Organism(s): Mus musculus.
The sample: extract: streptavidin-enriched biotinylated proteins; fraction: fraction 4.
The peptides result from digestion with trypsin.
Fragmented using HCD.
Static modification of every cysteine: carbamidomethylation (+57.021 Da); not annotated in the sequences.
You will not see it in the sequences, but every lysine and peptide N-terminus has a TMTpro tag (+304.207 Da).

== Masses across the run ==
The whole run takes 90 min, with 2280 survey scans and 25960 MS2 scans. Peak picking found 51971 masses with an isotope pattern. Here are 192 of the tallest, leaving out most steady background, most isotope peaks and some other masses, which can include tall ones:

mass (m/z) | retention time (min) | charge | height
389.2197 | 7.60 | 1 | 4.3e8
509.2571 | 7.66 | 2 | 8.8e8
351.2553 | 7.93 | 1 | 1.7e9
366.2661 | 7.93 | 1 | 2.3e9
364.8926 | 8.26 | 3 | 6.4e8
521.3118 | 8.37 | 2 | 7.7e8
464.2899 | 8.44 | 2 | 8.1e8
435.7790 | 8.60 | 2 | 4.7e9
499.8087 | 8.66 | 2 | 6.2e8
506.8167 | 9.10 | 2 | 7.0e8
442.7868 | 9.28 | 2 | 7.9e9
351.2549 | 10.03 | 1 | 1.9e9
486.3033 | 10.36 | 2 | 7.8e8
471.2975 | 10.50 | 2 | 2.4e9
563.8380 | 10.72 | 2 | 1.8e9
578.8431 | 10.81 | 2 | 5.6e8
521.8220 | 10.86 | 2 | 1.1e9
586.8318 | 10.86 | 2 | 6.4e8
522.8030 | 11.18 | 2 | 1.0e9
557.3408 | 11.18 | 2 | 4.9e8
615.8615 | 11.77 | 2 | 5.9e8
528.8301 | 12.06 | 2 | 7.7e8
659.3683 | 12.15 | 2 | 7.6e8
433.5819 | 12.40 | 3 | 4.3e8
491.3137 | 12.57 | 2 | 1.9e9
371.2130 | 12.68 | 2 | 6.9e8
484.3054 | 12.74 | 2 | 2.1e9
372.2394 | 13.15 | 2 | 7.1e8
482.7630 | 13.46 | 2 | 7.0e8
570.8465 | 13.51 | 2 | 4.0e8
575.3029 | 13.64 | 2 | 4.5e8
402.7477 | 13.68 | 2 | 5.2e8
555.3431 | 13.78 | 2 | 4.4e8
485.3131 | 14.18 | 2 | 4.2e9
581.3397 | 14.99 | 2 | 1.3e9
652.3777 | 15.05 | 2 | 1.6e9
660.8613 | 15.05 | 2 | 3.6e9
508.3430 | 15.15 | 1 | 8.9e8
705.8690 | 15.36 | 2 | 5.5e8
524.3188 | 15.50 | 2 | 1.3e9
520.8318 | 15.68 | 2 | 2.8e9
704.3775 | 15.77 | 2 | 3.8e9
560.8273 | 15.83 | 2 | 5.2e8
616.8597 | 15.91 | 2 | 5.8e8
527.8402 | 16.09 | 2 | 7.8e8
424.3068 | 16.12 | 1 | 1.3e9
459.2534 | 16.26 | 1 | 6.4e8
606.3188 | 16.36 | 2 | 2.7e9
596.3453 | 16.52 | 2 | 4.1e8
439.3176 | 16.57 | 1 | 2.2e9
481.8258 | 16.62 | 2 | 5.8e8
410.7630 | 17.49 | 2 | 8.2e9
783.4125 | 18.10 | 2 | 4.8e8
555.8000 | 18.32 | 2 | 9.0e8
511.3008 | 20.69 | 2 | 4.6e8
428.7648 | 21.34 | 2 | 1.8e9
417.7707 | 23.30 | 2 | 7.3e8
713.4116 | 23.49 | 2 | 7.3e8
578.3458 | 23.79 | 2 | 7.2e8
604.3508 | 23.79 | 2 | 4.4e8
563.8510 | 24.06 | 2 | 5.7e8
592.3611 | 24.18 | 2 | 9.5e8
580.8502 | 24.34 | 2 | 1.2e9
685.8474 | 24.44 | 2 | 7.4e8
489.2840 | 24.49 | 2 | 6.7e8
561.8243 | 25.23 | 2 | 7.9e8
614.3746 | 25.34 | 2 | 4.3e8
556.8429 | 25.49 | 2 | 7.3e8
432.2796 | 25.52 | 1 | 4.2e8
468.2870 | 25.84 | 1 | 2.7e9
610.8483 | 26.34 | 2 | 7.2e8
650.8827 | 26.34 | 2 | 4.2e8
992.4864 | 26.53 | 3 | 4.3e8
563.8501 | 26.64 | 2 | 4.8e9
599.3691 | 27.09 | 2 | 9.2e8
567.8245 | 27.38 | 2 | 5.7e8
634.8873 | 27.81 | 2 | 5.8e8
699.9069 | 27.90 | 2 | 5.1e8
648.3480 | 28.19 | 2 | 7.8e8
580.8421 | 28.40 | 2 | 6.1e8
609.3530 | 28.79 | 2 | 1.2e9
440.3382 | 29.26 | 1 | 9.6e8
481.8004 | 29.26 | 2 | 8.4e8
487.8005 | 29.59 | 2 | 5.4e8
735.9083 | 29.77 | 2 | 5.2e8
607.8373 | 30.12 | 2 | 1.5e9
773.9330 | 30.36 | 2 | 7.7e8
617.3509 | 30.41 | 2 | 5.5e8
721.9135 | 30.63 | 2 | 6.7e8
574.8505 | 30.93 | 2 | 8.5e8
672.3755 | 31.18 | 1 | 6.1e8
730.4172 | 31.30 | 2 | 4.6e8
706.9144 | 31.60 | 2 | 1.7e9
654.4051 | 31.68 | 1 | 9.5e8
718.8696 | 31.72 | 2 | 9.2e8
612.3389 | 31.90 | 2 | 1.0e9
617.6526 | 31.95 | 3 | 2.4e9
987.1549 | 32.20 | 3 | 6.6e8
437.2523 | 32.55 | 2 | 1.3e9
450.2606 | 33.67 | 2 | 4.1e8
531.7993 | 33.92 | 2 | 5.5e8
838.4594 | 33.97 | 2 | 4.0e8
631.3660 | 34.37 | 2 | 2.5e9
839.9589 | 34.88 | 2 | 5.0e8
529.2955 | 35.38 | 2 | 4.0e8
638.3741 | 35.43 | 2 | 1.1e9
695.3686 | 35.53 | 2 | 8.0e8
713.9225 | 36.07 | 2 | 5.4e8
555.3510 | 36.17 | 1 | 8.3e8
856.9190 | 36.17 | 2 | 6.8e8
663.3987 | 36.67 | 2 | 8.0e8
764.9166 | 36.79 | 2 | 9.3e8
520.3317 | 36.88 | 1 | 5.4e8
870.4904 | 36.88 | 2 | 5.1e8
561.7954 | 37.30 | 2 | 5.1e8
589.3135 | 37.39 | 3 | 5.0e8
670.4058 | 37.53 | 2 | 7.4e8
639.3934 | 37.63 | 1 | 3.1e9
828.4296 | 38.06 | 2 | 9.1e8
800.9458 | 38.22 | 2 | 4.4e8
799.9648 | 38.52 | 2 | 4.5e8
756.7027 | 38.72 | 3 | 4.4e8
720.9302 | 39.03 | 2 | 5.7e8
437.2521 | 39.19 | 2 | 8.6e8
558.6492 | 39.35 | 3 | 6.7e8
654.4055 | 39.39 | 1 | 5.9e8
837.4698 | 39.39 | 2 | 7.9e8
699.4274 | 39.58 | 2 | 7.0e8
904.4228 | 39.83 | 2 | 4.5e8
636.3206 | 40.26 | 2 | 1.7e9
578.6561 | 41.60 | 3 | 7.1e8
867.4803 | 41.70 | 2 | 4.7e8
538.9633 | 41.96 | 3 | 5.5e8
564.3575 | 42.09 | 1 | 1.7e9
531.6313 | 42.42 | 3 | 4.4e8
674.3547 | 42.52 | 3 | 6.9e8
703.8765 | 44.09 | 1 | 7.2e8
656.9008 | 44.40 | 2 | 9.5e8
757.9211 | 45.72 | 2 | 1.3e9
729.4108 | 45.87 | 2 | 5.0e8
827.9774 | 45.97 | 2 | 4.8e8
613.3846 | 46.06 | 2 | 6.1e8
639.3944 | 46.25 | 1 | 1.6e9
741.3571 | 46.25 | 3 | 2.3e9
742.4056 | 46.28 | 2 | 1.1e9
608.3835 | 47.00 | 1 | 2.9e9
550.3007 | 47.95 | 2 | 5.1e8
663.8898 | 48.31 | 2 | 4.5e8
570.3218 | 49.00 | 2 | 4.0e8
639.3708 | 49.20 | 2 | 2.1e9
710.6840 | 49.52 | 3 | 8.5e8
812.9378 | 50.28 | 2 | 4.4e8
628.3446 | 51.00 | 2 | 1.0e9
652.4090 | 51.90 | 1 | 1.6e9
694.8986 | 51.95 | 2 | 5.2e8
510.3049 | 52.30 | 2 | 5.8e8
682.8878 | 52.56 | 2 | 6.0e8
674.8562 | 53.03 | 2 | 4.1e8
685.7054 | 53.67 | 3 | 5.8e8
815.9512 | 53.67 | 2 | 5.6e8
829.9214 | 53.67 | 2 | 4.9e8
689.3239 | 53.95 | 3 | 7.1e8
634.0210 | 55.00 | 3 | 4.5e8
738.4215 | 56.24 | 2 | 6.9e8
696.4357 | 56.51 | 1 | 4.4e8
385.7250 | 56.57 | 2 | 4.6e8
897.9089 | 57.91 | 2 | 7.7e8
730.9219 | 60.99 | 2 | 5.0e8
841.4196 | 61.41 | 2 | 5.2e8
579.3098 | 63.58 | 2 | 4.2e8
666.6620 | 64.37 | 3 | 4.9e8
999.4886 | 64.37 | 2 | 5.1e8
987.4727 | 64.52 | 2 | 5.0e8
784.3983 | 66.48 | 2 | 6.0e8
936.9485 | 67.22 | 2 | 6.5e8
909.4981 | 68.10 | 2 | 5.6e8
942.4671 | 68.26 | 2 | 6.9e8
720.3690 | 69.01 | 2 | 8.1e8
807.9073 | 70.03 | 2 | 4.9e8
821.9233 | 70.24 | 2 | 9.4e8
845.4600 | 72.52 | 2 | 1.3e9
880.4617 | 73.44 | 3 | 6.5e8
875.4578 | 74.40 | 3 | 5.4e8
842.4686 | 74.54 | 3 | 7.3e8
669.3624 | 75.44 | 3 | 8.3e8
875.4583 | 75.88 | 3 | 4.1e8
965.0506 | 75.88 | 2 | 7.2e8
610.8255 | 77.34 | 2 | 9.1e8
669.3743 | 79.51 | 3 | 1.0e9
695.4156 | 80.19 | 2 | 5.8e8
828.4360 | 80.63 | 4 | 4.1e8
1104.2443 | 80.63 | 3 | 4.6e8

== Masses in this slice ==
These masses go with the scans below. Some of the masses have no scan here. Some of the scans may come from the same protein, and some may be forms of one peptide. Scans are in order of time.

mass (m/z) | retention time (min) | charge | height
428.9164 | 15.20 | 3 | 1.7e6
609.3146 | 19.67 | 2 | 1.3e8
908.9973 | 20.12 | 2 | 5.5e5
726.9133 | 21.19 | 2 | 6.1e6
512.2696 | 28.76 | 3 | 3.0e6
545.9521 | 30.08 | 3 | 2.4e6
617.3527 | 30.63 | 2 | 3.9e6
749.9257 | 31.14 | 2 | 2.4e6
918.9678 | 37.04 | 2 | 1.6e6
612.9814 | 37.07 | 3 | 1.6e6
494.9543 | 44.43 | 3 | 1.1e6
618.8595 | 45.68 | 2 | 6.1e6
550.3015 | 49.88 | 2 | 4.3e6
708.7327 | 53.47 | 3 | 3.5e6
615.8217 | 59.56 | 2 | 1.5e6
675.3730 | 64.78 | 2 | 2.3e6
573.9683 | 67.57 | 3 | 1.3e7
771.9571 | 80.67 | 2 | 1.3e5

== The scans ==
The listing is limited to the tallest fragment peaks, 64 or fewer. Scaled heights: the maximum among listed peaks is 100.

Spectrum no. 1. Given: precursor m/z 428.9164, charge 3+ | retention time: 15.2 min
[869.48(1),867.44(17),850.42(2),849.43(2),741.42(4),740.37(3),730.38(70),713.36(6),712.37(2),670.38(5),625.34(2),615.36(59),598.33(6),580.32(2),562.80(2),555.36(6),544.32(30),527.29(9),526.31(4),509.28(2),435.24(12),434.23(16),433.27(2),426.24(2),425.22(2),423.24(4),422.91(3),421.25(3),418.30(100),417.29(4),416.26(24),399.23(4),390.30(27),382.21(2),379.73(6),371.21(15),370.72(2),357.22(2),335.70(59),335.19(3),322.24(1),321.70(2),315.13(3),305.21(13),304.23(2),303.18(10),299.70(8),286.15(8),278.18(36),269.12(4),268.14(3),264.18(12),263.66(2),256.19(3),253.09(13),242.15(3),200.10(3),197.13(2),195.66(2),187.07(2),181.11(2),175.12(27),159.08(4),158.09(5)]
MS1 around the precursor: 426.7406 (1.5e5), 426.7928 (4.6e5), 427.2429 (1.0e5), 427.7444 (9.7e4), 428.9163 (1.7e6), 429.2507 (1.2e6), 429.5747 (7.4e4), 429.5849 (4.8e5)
Proposed sequence: IHDAQLQR
Confidence: 0.99
Other candidates: -
Protein: Aspartate--tRNA ligase, mitochondrial (Dars2, Q8BIP0)
Fragment matches: {"175.12": "y1", "303.18": "y2", "416.26": "y3", "544.32": "y4", "615.36": "y5", "730.38": "y6", "867.44": "y7", "434.23": "y7 2+", "418.30": "b1", "555.36": "b2", "278.18": "b2 2+", "670.38": "b3", "335.70": "b3 2+", "741.42": "b4", "371.21": "b4 2+", "869.48": "b5", "435.24": "b5 2+", "158.09": "y1-NH3", "286.15": "y2-NH3", "399.23": "y3-NH3", "526.31": "y4-H2O", "527.29": "y4-NH3", "598.33": "y5-NH3", "712.37": "y6-H2O", "713.36": "y6-NH3", "849.43": "y7-H2O", "850.42": "y7-NH3", "425.22": "y7-H2O 2+", "426.24": "b5-H2O 2+", "390.30": "a1", "422.91": "precursor-H2O 3+", "423.24": "precursor-NH3 3+", "159.08": "int DA-CO", "187.07": "int DA", "200.10": "int AQ", "242.15": "int QL", "253.09": "int HD", "315.13": "int DAQ", "305.21": "whole tag"}

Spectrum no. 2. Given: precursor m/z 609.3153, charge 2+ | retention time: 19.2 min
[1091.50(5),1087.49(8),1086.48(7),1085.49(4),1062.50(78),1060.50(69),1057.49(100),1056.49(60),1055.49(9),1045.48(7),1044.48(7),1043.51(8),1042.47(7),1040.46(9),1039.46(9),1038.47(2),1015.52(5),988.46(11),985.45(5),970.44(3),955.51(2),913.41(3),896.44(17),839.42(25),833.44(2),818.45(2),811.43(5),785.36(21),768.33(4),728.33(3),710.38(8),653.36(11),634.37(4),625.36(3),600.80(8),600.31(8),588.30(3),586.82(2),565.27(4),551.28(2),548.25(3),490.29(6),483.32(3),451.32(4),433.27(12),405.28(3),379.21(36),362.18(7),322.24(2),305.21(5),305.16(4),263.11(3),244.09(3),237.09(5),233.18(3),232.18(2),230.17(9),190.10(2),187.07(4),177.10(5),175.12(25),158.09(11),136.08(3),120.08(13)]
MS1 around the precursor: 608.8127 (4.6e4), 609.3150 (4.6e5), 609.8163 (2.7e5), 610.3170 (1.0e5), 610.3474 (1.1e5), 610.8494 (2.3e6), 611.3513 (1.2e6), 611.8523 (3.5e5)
Proposed sequence: QGYGEGFR
Confidence: 0.99
Other candidates: -
Protein: Small COPII coat GTPase SAR1A (Sar1a, P36536) (or a close relative)
Fragment matches: {"175.12": "y1", "379.21": "y3", "565.27": "y5", "728.33": "y6", "785.36": "y7", "433.27": "b1", "490.29": "b2", "653.36": "b3", "710.38": "b4", "839.42": "b5", "896.44": "b6", "1043.51": "b7", "158.09": "y1-NH3", "305.16": "y2-NH3", "362.18": "y3-NH3", "548.25": "y5-NH3", "768.33": "y7-NH3", "405.28": "a1", "625.36": "a3", "811.43": "a5", "1015.52": "a7", "600.31": "precursor-H2O 2+", "600.80": "precursor-NH3 2+", "244.09": "int GEG", "120.08": "imm. F", "136.08": "imm. Y", "305.21": "whole tag"}

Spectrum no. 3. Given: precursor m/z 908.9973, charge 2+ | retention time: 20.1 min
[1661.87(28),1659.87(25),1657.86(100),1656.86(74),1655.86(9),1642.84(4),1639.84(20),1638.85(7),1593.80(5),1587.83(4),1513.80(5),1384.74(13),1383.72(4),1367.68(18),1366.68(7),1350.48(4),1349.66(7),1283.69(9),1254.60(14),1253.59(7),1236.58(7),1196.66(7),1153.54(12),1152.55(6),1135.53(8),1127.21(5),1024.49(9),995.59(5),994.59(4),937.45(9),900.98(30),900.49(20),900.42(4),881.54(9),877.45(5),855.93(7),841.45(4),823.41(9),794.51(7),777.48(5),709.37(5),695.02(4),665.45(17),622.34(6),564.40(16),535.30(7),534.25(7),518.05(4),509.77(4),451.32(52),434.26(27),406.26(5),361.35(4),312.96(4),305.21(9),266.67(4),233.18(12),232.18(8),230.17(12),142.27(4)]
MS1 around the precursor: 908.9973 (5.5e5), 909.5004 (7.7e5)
Proposed sequence: ETSSNNSQTLK
Confidence: 0.99
Other candidates: -
Protein: Intraflagellar transport protein 122 homolog (Ift122, Q6NWV3)
Fragment matches: {"451.32": "y1", "564.40": "y2", "665.45": "y3", "994.59": "y6", "434.26": "b1", "535.30": "b2", "622.34": "b3", "709.37": "b4", "823.41": "b5", "937.45": "b6", "1024.49": "b7", "1152.55": "b8", "1253.59": "b9", "1366.68": "b10", "1135.53": "b8-NH3", "1349.66": "b10-NH3", "406.26": "a1", "900.49": "precursor-NH3 2+", "305.21": "whole tag", "995.59": "y6 isotope"}

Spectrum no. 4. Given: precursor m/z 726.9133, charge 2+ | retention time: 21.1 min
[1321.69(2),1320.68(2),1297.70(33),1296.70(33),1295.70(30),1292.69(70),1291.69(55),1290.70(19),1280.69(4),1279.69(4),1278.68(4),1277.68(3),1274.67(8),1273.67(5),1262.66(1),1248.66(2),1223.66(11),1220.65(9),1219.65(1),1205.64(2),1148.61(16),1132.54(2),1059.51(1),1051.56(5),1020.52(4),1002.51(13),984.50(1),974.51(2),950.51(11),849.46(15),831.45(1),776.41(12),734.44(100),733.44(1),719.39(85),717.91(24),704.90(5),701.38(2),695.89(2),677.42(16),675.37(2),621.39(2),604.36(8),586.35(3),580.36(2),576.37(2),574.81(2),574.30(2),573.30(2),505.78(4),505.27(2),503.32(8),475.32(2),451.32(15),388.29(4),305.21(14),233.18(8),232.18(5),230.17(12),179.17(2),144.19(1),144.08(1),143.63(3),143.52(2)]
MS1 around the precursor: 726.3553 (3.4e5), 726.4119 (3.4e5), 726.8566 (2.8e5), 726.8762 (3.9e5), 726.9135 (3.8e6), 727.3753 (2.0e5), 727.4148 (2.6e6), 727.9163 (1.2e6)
Proposed sequence: PTTDGPEK
Confidence: 0.99
Other candidates: -
Protein: STE20-like serine/threonine-protein kinase (Slk, O54988)
Fragment matches: {"451.32": "y1", "580.36": "y2", "677.42": "y3", "734.44": "y4", "849.46": "y5", "950.51": "y6", "1051.56": "y7", "503.32": "b2", "604.36": "b3", "719.39": "b4", "776.41": "b5", "1002.51": "b7", "831.45": "y5-H2O", "586.35": "b3-H2O", "701.38": "b4-H2O", "984.50": "b7-H2O", "475.32": "a2", "576.37": "a3", "974.51": "a7", "717.91": "precursor-H2O 2+", "305.21": "whole tag"}

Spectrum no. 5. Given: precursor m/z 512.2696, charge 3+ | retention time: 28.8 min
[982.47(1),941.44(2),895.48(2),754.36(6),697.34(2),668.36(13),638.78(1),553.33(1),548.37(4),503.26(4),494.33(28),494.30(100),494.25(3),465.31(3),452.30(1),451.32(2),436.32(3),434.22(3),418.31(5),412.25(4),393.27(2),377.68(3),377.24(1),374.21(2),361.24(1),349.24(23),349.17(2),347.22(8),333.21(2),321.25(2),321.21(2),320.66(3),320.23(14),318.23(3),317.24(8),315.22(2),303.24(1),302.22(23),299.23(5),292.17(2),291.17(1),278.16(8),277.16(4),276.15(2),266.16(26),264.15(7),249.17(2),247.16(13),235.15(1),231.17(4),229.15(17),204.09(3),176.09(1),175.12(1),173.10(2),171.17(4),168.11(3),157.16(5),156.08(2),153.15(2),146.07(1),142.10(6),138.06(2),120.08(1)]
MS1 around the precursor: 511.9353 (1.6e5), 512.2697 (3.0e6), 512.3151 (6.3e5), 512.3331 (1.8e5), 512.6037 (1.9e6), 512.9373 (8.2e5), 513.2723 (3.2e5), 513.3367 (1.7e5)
Proposed sequence: TFDLGGHEQAR
Confidence: 0.90
Other candidates: -
Protein: Small COPII coat GTPase SAR1A (Sar1a, P36536)
Fragment matches: {"175.12": "y1", "374.21": "y3", "503.26": "y4", "320.66": "y5 2+", "697.34": "y6", "349.17": "y6 2+", "754.36": "y7", "377.68": "y7 2+", "434.22": "y8 2+", "982.47": "y9", "553.33": "b2", "668.36": "b3", "895.48": "b6", "120.08": "imm. F"}

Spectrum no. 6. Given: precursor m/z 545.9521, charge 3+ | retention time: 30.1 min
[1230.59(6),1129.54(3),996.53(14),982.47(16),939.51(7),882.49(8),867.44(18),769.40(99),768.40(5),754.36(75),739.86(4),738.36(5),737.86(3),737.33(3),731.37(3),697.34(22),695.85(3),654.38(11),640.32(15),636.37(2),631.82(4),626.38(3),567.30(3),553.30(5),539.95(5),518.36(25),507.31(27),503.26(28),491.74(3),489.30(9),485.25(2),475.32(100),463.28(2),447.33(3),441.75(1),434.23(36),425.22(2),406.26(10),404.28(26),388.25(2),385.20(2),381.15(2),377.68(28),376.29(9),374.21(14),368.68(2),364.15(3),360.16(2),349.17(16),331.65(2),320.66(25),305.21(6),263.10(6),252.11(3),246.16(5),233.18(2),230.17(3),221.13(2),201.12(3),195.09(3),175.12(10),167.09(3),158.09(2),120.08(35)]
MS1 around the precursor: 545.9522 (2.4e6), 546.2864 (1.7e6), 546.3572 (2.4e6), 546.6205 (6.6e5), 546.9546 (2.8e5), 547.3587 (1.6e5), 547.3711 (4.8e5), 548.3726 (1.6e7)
Relative to scan 5, this peptide measures about 101.05 Da heavier. Recurring here: scan 5's y4, y5 2+, y6, y6 2+, y7, y7 2+, y8 2+ and y9. Shifted by that mass: that scan's b2 to 654.38 (b3 here), b3 to 769.40 (b4 here), b6 to 996.53 (b7 here).
Proposed sequence: TTFDLGGHEQAR
Confidence: 0.99
Other candidates: -
Protein: Small COPII coat GTPase SAR1A (Sar1a, P36536)
Fragment matches: {"175.12": "y1", "246.16": "y2", "374.21": "y3", "503.26": "y4", "640.32": "y5", "320.66": "y5 2+", "697.34": "y6", "349.17": "y6 2+", "754.36": "y7", "377.68": "y7 2+", "867.44": "y8", "434.23": "y8 2+", "982.47": "y9", "491.74": "y9 2+", "1129.54": "y10", "1230.59": "y11", "406.26": "b1", "507.31": "b2", "654.38": "b3", "769.40": "b4", "882.49": "b5", "939.51": "b6", "996.53": "b7", "567.30": "b8 2+", "631.82": "b9 2+", "695.85": "b10 2+", "731.37": "b11 2+", "158.09": "y1-NH3", "485.25": "y4-H2O", "737.33": "y7-NH3", "368.68": "y7-H2O 2+", "425.22": "y8-H2O 2+", "489.30": "b2-H2O", "636.37": "b3-H2O", "626.38": "a3", "539.95": "precursor-H2O 3+", "167.09": "int GH-CO", "195.09": "int GH", "252.11": "int GGH", "263.10": "int FD", "364.15": "int TFD", "381.15": "int GGHE", "120.08": "imm. F", "305.21": "whole tag"}

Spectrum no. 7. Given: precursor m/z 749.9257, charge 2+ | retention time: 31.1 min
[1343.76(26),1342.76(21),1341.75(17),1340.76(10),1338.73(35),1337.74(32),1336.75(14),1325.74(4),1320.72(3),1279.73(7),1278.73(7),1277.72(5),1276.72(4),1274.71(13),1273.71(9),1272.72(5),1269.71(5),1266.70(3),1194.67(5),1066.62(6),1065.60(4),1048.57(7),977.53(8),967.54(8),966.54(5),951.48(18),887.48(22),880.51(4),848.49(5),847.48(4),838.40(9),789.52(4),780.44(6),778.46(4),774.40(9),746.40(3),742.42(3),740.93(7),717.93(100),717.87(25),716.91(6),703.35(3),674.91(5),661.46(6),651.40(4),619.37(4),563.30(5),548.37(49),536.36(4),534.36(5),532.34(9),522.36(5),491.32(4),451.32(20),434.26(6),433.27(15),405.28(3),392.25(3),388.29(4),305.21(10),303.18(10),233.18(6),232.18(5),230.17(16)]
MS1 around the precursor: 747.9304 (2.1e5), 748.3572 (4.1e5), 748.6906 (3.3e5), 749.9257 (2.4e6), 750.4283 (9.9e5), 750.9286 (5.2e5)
Proposed sequence: EEM[+15.9949]GALPK
Confidence: 0.99
Other candidates: -
Protein: STE20-like serine/threonine-protein kinase (Slk, O54988)
Fragment matches: {"451.32": "y1", "548.37": "y2", "661.46": "y3", "789.52": "y5", "1065.60": "y7", "434.26": "b1", "563.30": "b2", "838.40": "b5", "951.48": "b6", "1048.57": "y7-NH3", "703.35": "b4-CH4SO", "774.40": "b5-CH4SO", "887.48": "b6-CH4SO", "717.93": "precursor-CH4SO 2+", "305.21": "whole tag"}

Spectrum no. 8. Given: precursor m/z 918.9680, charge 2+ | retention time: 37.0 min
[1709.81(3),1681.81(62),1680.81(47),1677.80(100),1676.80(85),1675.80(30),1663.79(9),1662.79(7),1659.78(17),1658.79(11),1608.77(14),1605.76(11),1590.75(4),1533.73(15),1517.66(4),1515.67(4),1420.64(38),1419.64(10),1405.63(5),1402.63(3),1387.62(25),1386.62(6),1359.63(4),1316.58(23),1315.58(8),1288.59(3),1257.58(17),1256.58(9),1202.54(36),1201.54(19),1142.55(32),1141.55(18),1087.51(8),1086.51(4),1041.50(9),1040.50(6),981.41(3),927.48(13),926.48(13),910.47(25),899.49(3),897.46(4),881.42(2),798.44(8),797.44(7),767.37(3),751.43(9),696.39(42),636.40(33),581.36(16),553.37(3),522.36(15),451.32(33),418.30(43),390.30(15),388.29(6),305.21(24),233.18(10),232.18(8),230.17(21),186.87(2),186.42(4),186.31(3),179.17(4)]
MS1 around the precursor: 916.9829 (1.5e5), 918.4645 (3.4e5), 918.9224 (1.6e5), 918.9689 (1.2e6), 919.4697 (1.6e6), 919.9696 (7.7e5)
Proposed sequence: LYDTECDNAK
Confidence: 0.99
Other candidates: -
Protein: Gamma-aminobutyric acid type B receptor subunit 2 (Gabbr2, Q80T41)
Fragment matches: {"451.32": "y1", "522.36": "y2", "636.40": "y3", "751.43": "y4", "1040.50": "y6", "1141.55": "y7", "1256.58": "y8", "1419.64": "y9", "418.30": "b1", "581.36": "b2", "696.39": "b3", "797.44": "b4", "926.48": "b5", "1086.51": "b6", "1201.54": "b7", "1315.58": "b8", "1386.62": "b9", "390.30": "a1", "553.37": "a2", "305.21": "whole tag", "927.48": "b5 isotope"}

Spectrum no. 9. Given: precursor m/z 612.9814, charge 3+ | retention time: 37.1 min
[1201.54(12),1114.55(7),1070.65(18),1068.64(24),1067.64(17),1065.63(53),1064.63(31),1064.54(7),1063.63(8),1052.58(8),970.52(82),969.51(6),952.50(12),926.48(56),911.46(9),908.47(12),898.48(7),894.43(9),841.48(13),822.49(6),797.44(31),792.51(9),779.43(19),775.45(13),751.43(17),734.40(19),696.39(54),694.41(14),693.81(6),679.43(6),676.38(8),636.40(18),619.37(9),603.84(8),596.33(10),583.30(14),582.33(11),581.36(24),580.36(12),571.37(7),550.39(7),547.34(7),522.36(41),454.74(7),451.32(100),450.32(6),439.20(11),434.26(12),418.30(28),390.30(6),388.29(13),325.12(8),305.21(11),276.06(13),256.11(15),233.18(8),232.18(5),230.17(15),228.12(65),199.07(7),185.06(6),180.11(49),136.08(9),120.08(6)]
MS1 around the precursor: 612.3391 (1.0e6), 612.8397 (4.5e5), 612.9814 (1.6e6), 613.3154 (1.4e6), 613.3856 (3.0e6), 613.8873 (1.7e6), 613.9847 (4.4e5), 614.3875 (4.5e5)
The same neutral mass as scan 8, in a different charge state and at about the same time. Shared peaks include scan 8's b3, b4, b5, b7, y1, y2, y3 and y4.
Proposed sequence: LYDTECDNAK
Confidence: 0.99
Other candidates: -
Protein: Gamma-aminobutyric acid type B receptor subunit 2 (Gabbr2, Q80T41)
Fragment matches: {"451.32": "y1", "522.36": "y2", "636.40": "y3", "751.43": "y4", "911.46": "y5", "418.30": "b1", "581.36": "b2", "696.39": "b3", "797.44": "b4", "926.48": "b5", "1201.54": "b7", "619.37": "y3-NH3", "734.40": "y4-NH3", "894.43": "y5-NH3", "779.43": "b4-H2O", "908.47": "b5-H2O", "390.30": "a1", "898.48": "a5", "276.06": "int CD", "136.08": "imm. Y", "305.21": "whole tag"}

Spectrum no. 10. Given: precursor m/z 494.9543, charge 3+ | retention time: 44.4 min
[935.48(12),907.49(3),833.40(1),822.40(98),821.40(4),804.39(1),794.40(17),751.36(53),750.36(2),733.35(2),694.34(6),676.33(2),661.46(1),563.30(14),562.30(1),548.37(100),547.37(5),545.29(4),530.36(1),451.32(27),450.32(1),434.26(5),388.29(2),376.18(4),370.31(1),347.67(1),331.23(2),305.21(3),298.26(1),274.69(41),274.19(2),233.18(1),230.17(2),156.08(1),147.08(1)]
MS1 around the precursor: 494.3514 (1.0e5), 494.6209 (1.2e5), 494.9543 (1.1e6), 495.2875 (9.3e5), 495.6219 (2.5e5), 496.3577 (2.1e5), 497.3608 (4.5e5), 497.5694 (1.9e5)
Against scan 7, this peptide measures about 16.00 Da lighter. Recurring here: scan 7's b1, b2, y1, y2 and y3. Moved by the same mass: scan 7's b5 to 822.40, b6 to 935.48.
Proposed sequence: EEMGALPK
Confidence: 0.99
Other candidates: -
Protein: STE20-like serine/threonine-protein kinase (Slk, O54988)
Fragment matches: {"451.32": "y1", "548.37": "y2", "274.69": "y2 2+", "661.46": "y3", "331.23": "y3 2+", "434.26": "b1", "563.30": "b2", "694.34": "b3", "751.36": "b4", "822.40": "b5", "935.48": "b6", "530.36": "y2-H2O", "545.29": "b2-H2O", "676.33": "b3-H2O", "733.35": "b4-H2O", "804.39": "b5-H2O", "794.40": "a5", "907.49": "a6", "305.21": "whole tag"}

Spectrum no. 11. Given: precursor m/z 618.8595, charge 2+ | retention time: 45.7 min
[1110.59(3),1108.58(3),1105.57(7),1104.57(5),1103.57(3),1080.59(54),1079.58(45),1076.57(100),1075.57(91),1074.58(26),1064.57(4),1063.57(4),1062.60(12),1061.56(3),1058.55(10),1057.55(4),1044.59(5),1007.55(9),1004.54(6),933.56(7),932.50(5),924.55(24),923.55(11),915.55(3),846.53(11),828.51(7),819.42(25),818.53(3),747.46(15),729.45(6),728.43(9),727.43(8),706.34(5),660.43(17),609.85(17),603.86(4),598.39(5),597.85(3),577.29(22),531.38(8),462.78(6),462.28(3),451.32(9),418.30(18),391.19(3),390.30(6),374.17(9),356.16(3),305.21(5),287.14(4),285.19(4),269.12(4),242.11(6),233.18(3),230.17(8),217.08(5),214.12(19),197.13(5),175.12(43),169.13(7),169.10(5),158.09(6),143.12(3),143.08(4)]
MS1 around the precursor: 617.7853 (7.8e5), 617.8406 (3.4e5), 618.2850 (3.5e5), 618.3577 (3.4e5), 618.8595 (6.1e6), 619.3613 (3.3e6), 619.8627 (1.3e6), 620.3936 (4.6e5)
Proposed sequence: ILESVSER
Confidence: 0.99
Other candidates: -
Protein: STE20-like serine/threonine-protein kinase (Slk, O54988)
Fragment matches: {"175.12": "y1", "391.19": "y3", "577.29": "y5", "706.34": "y6", "819.42": "y7", "418.30": "b1", "531.38": "b2", "660.43": "b3", "747.46": "b4", "846.53": "b5", "933.56": "b6", "1062.60": "b7", "158.09": "y1-NH3", "287.14": "y2-NH3", "374.17": "y3-NH3", "729.45": "b4-H2O", "828.51": "b5-H2O", "915.55": "b6-H2O", "1044.59": "b7-H2O", "390.30": "a1", "818.53": "a5", "609.85": "precursor-H2O 2+", "305.21": "whole tag"}

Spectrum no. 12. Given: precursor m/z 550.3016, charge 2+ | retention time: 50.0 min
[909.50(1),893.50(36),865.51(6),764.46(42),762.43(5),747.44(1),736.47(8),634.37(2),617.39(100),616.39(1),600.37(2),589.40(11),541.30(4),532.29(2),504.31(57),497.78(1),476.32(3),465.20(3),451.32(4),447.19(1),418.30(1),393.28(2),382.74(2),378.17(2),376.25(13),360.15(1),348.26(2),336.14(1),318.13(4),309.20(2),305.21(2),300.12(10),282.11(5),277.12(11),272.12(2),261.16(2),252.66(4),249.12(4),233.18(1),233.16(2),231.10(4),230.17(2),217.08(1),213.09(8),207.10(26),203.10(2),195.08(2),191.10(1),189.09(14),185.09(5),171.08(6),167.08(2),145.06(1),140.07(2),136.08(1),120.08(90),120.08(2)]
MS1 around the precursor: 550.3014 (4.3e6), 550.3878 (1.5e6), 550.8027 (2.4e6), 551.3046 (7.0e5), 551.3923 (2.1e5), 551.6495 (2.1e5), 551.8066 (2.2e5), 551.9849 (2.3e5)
Proposed sequence: AQLFETS
Confidence: 0.95
Other candidates: -
Protein: Ras-related protein Rab-24 (Rab24, P35290)
Fragment matches: {"207.10": "y2", "336.14": "y3", "376.25": "b1", "504.31": "b2", "617.39": "b3", "764.46": "b4", "893.50": "b5", "189.09": "y2-H2O", "318.13": "y3-H2O", "465.20": "y4-H2O", "600.37": "b3-NH3", "747.44": "b4-NH3", "348.26": "a1", "476.32": "a2", "589.40": "a3", "736.47": "a4", "865.51": "a5", "541.30": "precursor-H2O 2+", "203.10": "int ET-CO", "213.09": "int ET-H2O", "231.10": "int ET", "233.16": "int LF-CO", "249.12": "int FE-CO", "261.16": "int LF", "277.12": "int FE", "360.15": "int FET-H2O", "378.17": "int FET", "120.08": "imm. F", "305.21": "whole tag"}

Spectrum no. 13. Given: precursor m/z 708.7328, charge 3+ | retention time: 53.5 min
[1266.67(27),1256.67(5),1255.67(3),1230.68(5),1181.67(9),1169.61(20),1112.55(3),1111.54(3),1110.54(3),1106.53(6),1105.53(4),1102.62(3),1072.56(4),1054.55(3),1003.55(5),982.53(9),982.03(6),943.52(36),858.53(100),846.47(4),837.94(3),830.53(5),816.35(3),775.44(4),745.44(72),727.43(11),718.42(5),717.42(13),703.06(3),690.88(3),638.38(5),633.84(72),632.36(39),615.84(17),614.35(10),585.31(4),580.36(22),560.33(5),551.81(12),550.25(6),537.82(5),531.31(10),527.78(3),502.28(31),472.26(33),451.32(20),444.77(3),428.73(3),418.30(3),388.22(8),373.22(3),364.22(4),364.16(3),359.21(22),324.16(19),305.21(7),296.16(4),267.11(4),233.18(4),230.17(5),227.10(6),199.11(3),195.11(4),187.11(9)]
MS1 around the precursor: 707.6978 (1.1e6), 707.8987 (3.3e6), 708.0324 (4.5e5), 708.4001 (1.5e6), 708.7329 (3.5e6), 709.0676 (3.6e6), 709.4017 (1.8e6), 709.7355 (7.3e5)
Proposed sequence: PETILPPEPEHEK
Confidence: 0.99
Other candidates: -
Protein: STE20-like serine/threonine-protein kinase (Slk, O54988)
Fragment matches: {"451.32": "y1", "580.36": "y2", "717.42": "y3", "359.21": "y3 2+", "846.47": "y4", "943.52": "y5", "472.26": "y5 2+", "1072.56": "y6", "1169.61": "y7", "585.31": "y7 2+", "1266.67": "y8", "633.84": "y8 2+", "531.31": "b2", "632.36": "b3", "745.44": "b4", "858.53": "b5", "1181.67": "b8", "1054.55": "y6-H2O", "527.78": "y6-H2O 2+", "614.35": "b3-H2O", "727.43": "b4-H2O", "830.53": "a5", "703.06": "precursor-NH3 3+", "195.11": "int PP", "199.11": "int PE-CO", "227.10": "int PE", "267.11": "int EH", "324.16": "int PPE", "364.16": "int PEH", "550.25": "int PPEPE", "305.21": "whole tag"}

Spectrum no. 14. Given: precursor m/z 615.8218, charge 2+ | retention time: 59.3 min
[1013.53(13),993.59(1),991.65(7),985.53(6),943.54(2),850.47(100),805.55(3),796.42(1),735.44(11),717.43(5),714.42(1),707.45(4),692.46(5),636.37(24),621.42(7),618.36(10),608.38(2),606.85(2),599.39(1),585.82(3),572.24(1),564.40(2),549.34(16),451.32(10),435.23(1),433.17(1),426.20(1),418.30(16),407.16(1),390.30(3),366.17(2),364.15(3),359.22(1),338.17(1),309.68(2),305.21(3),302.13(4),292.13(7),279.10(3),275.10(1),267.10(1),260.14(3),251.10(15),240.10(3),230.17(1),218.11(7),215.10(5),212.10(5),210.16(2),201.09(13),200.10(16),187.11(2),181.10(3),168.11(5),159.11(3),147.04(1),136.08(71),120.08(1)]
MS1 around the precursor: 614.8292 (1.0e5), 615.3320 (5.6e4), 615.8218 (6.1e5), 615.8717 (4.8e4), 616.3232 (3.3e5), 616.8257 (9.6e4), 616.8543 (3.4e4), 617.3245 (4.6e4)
Proposed sequence: IMSVDYQA
Confidence: 0.99
Other candidates: -
Protein: Guanine nucleotide exchange protein SMCR8 (Smcr8, Q3UMB5)
Fragment matches: {"218.11": "y2", "418.30": "b1", "549.34": "b2", "636.37": "b3", "735.44": "b4", "850.47": "b5", "1013.53": "b6", "200.10": "y2-H2O", "201.09": "y2-NH3", "364.15": "y3-NH3", "618.36": "b3-H2O", "717.43": "b4-H2O", "390.30": "a1", "608.38": "a3", "707.45": "a4", "985.53": "a6", "159.11": "int SV-CO", "187.11": "int SV", "215.10": "int VD", "251.10": "int DY-CO", "279.10": "int DY", "292.13": "int YQ", "302.13": "int SVD", "407.16": "int DYQ", "433.17": "int MSVD", "136.08": "imm. Y", "305.21": "whole tag"}

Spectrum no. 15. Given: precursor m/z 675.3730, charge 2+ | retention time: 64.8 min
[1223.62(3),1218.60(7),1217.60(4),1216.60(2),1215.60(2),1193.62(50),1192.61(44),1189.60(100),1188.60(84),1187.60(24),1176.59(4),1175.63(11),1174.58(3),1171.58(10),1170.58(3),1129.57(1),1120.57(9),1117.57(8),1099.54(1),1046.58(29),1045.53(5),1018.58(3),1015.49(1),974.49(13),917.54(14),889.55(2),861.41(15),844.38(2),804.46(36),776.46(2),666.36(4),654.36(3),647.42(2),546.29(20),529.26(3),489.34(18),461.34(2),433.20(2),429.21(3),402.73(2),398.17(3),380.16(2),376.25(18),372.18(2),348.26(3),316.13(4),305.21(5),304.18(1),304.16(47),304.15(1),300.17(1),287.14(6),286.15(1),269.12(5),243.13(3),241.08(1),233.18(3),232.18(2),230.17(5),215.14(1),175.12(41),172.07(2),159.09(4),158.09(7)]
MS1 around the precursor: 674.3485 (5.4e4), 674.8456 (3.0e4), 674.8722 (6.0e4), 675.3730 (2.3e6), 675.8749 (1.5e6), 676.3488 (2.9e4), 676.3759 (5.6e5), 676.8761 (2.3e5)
Proposed sequence: AIWELEER
Confidence: 0.99
Other candidates: -
Protein: STE20-like serine/threonine-protein kinase (Slk, O54988)
Fragment matches: {"175.12": "y1", "304.16": "y2", "433.20": "y3", "546.29": "y4", "861.41": "y6", "974.49": "y7", "376.25": "b1", "489.34": "b2", "804.46": "b4", "917.54": "b5", "1046.58": "b6", "1175.63": "b7", "158.09": "y1-NH3", "286.15": "y2-H2O", "287.14": "y2-NH3", "529.26": "y4-NH3", "844.38": "y6-NH3", "348.26": "a1", "461.34": "a2", "647.42": "a3", "776.46": "a4", "889.55": "a5", "1018.58": "a6", "666.36": "precursor-H2O 2+", "215.14": "int EL-CO", "243.13": "int EL", "300.17": "int IW", "316.13": "int WE", "372.18": "int ELE", "429.21": "int IWE", "159.09": "imm. W", "305.21": "whole tag"}

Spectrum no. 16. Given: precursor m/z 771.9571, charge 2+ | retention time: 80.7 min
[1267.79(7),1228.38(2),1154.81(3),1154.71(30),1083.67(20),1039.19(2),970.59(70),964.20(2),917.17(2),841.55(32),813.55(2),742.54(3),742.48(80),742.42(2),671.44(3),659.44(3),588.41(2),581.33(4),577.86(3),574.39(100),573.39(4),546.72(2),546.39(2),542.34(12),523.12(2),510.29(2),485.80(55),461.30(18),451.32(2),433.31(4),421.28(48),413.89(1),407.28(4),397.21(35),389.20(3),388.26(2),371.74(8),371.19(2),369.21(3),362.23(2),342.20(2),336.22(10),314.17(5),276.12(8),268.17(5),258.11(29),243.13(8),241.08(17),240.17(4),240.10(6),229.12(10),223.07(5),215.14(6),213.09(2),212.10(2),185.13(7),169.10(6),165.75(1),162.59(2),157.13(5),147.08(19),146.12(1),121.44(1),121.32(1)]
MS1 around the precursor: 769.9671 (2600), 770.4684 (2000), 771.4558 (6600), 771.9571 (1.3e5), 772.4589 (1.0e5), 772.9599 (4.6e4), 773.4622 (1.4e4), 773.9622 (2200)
Proposed sequence: GVLPAVELAIEQ
Confidence: 0.99
Other candidates: -
Protein: Gamma-aminobutyric acid type B receptor subunit 2 (Gabbr2, Q80T41)
Fragment matches: {"147.08": "y1", "276.12": "y2", "389.20": "y3", "362.23": "b1", "461.30": "b2", "574.39": "b3", "671.44": "b4", "742.48": "b5", "841.55": "b6", "970.59": "b7", "1083.67": "b8", "1154.71": "b9", "1267.79": "b10", "258.11": "y2-H2O", "371.19": "y3-H2O", "433.31": "a2", "546.39": "a3", "813.55": "a6", "157.13": "int LA-CO", "169.10": "int PA", "185.13": "int LA", "215.14": "int EL-CO", "229.12": "int VE", "243.13": "int EL", "268.17": "int PAV", "314.17": "int ELA", "342.20": "int VEL", "397.21": "int PAVE", "510.29": "int PAVEL", "581.33": "int PAVELA"}

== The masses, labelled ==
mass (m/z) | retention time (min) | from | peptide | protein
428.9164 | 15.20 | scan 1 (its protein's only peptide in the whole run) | IHDAQLQR | Dars2 (rests on one peptide)
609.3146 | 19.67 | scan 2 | QGYGEGFR | Sar1a (or a close relative)
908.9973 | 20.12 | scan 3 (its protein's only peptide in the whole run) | ETSSNNSQTLK | Ift122 (rests on one peptide)
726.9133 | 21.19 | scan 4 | PTTDGPEK | Slk
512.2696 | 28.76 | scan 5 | TFDLGGHEQAR | Sar1a
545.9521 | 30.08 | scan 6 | TTFDLGGHEQAR | Sar1a
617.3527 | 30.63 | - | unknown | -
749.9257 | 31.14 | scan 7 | EEM[+15.9949]GALPK | Slk
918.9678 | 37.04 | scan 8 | LYDTECDNAK | Gabbr2
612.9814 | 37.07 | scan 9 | LYDTECDNAK | Gabbr2
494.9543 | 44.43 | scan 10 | EEMGALPK | Slk
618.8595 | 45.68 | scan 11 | ILESVSER | Slk
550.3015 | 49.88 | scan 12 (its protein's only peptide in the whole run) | AQLFETS | Rab24 (rests on one peptide)
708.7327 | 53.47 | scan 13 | PETILPPEPEHEK | Slk
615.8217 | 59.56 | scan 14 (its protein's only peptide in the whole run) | IMSVDYQA | Smcr8 (rests on one peptide)
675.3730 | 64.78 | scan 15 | AIWELEER | Slk
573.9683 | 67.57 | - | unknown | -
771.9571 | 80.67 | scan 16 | GVLPAVELAIEQ | Gabbr2

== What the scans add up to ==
- Scans 2, 5 and 6: 3 peptides of Small COPII coat GTPase SAR1A (Sar1a, P36536). These scans cover residues 72-83 and 184-191 of its 198 residues. 1 of the peptides could also come from a close relative.
- Scans 4, 7, 10, 11, 13 and 15: 5 peptides of STE20-like serine/threonine-protein kinase (Slk, O54988). These scans cover residues 359-366, 385-392, 722-742 and 1005-1012 of its 1233 residues.
- Scans 8, 9 and 16: 2 peptides of Gamma-aminobutyric acid type B receptor subunit 2 (Gabbr2, Q80T41). These scans cover residues 75-86 and 102-111 of its 940 residues.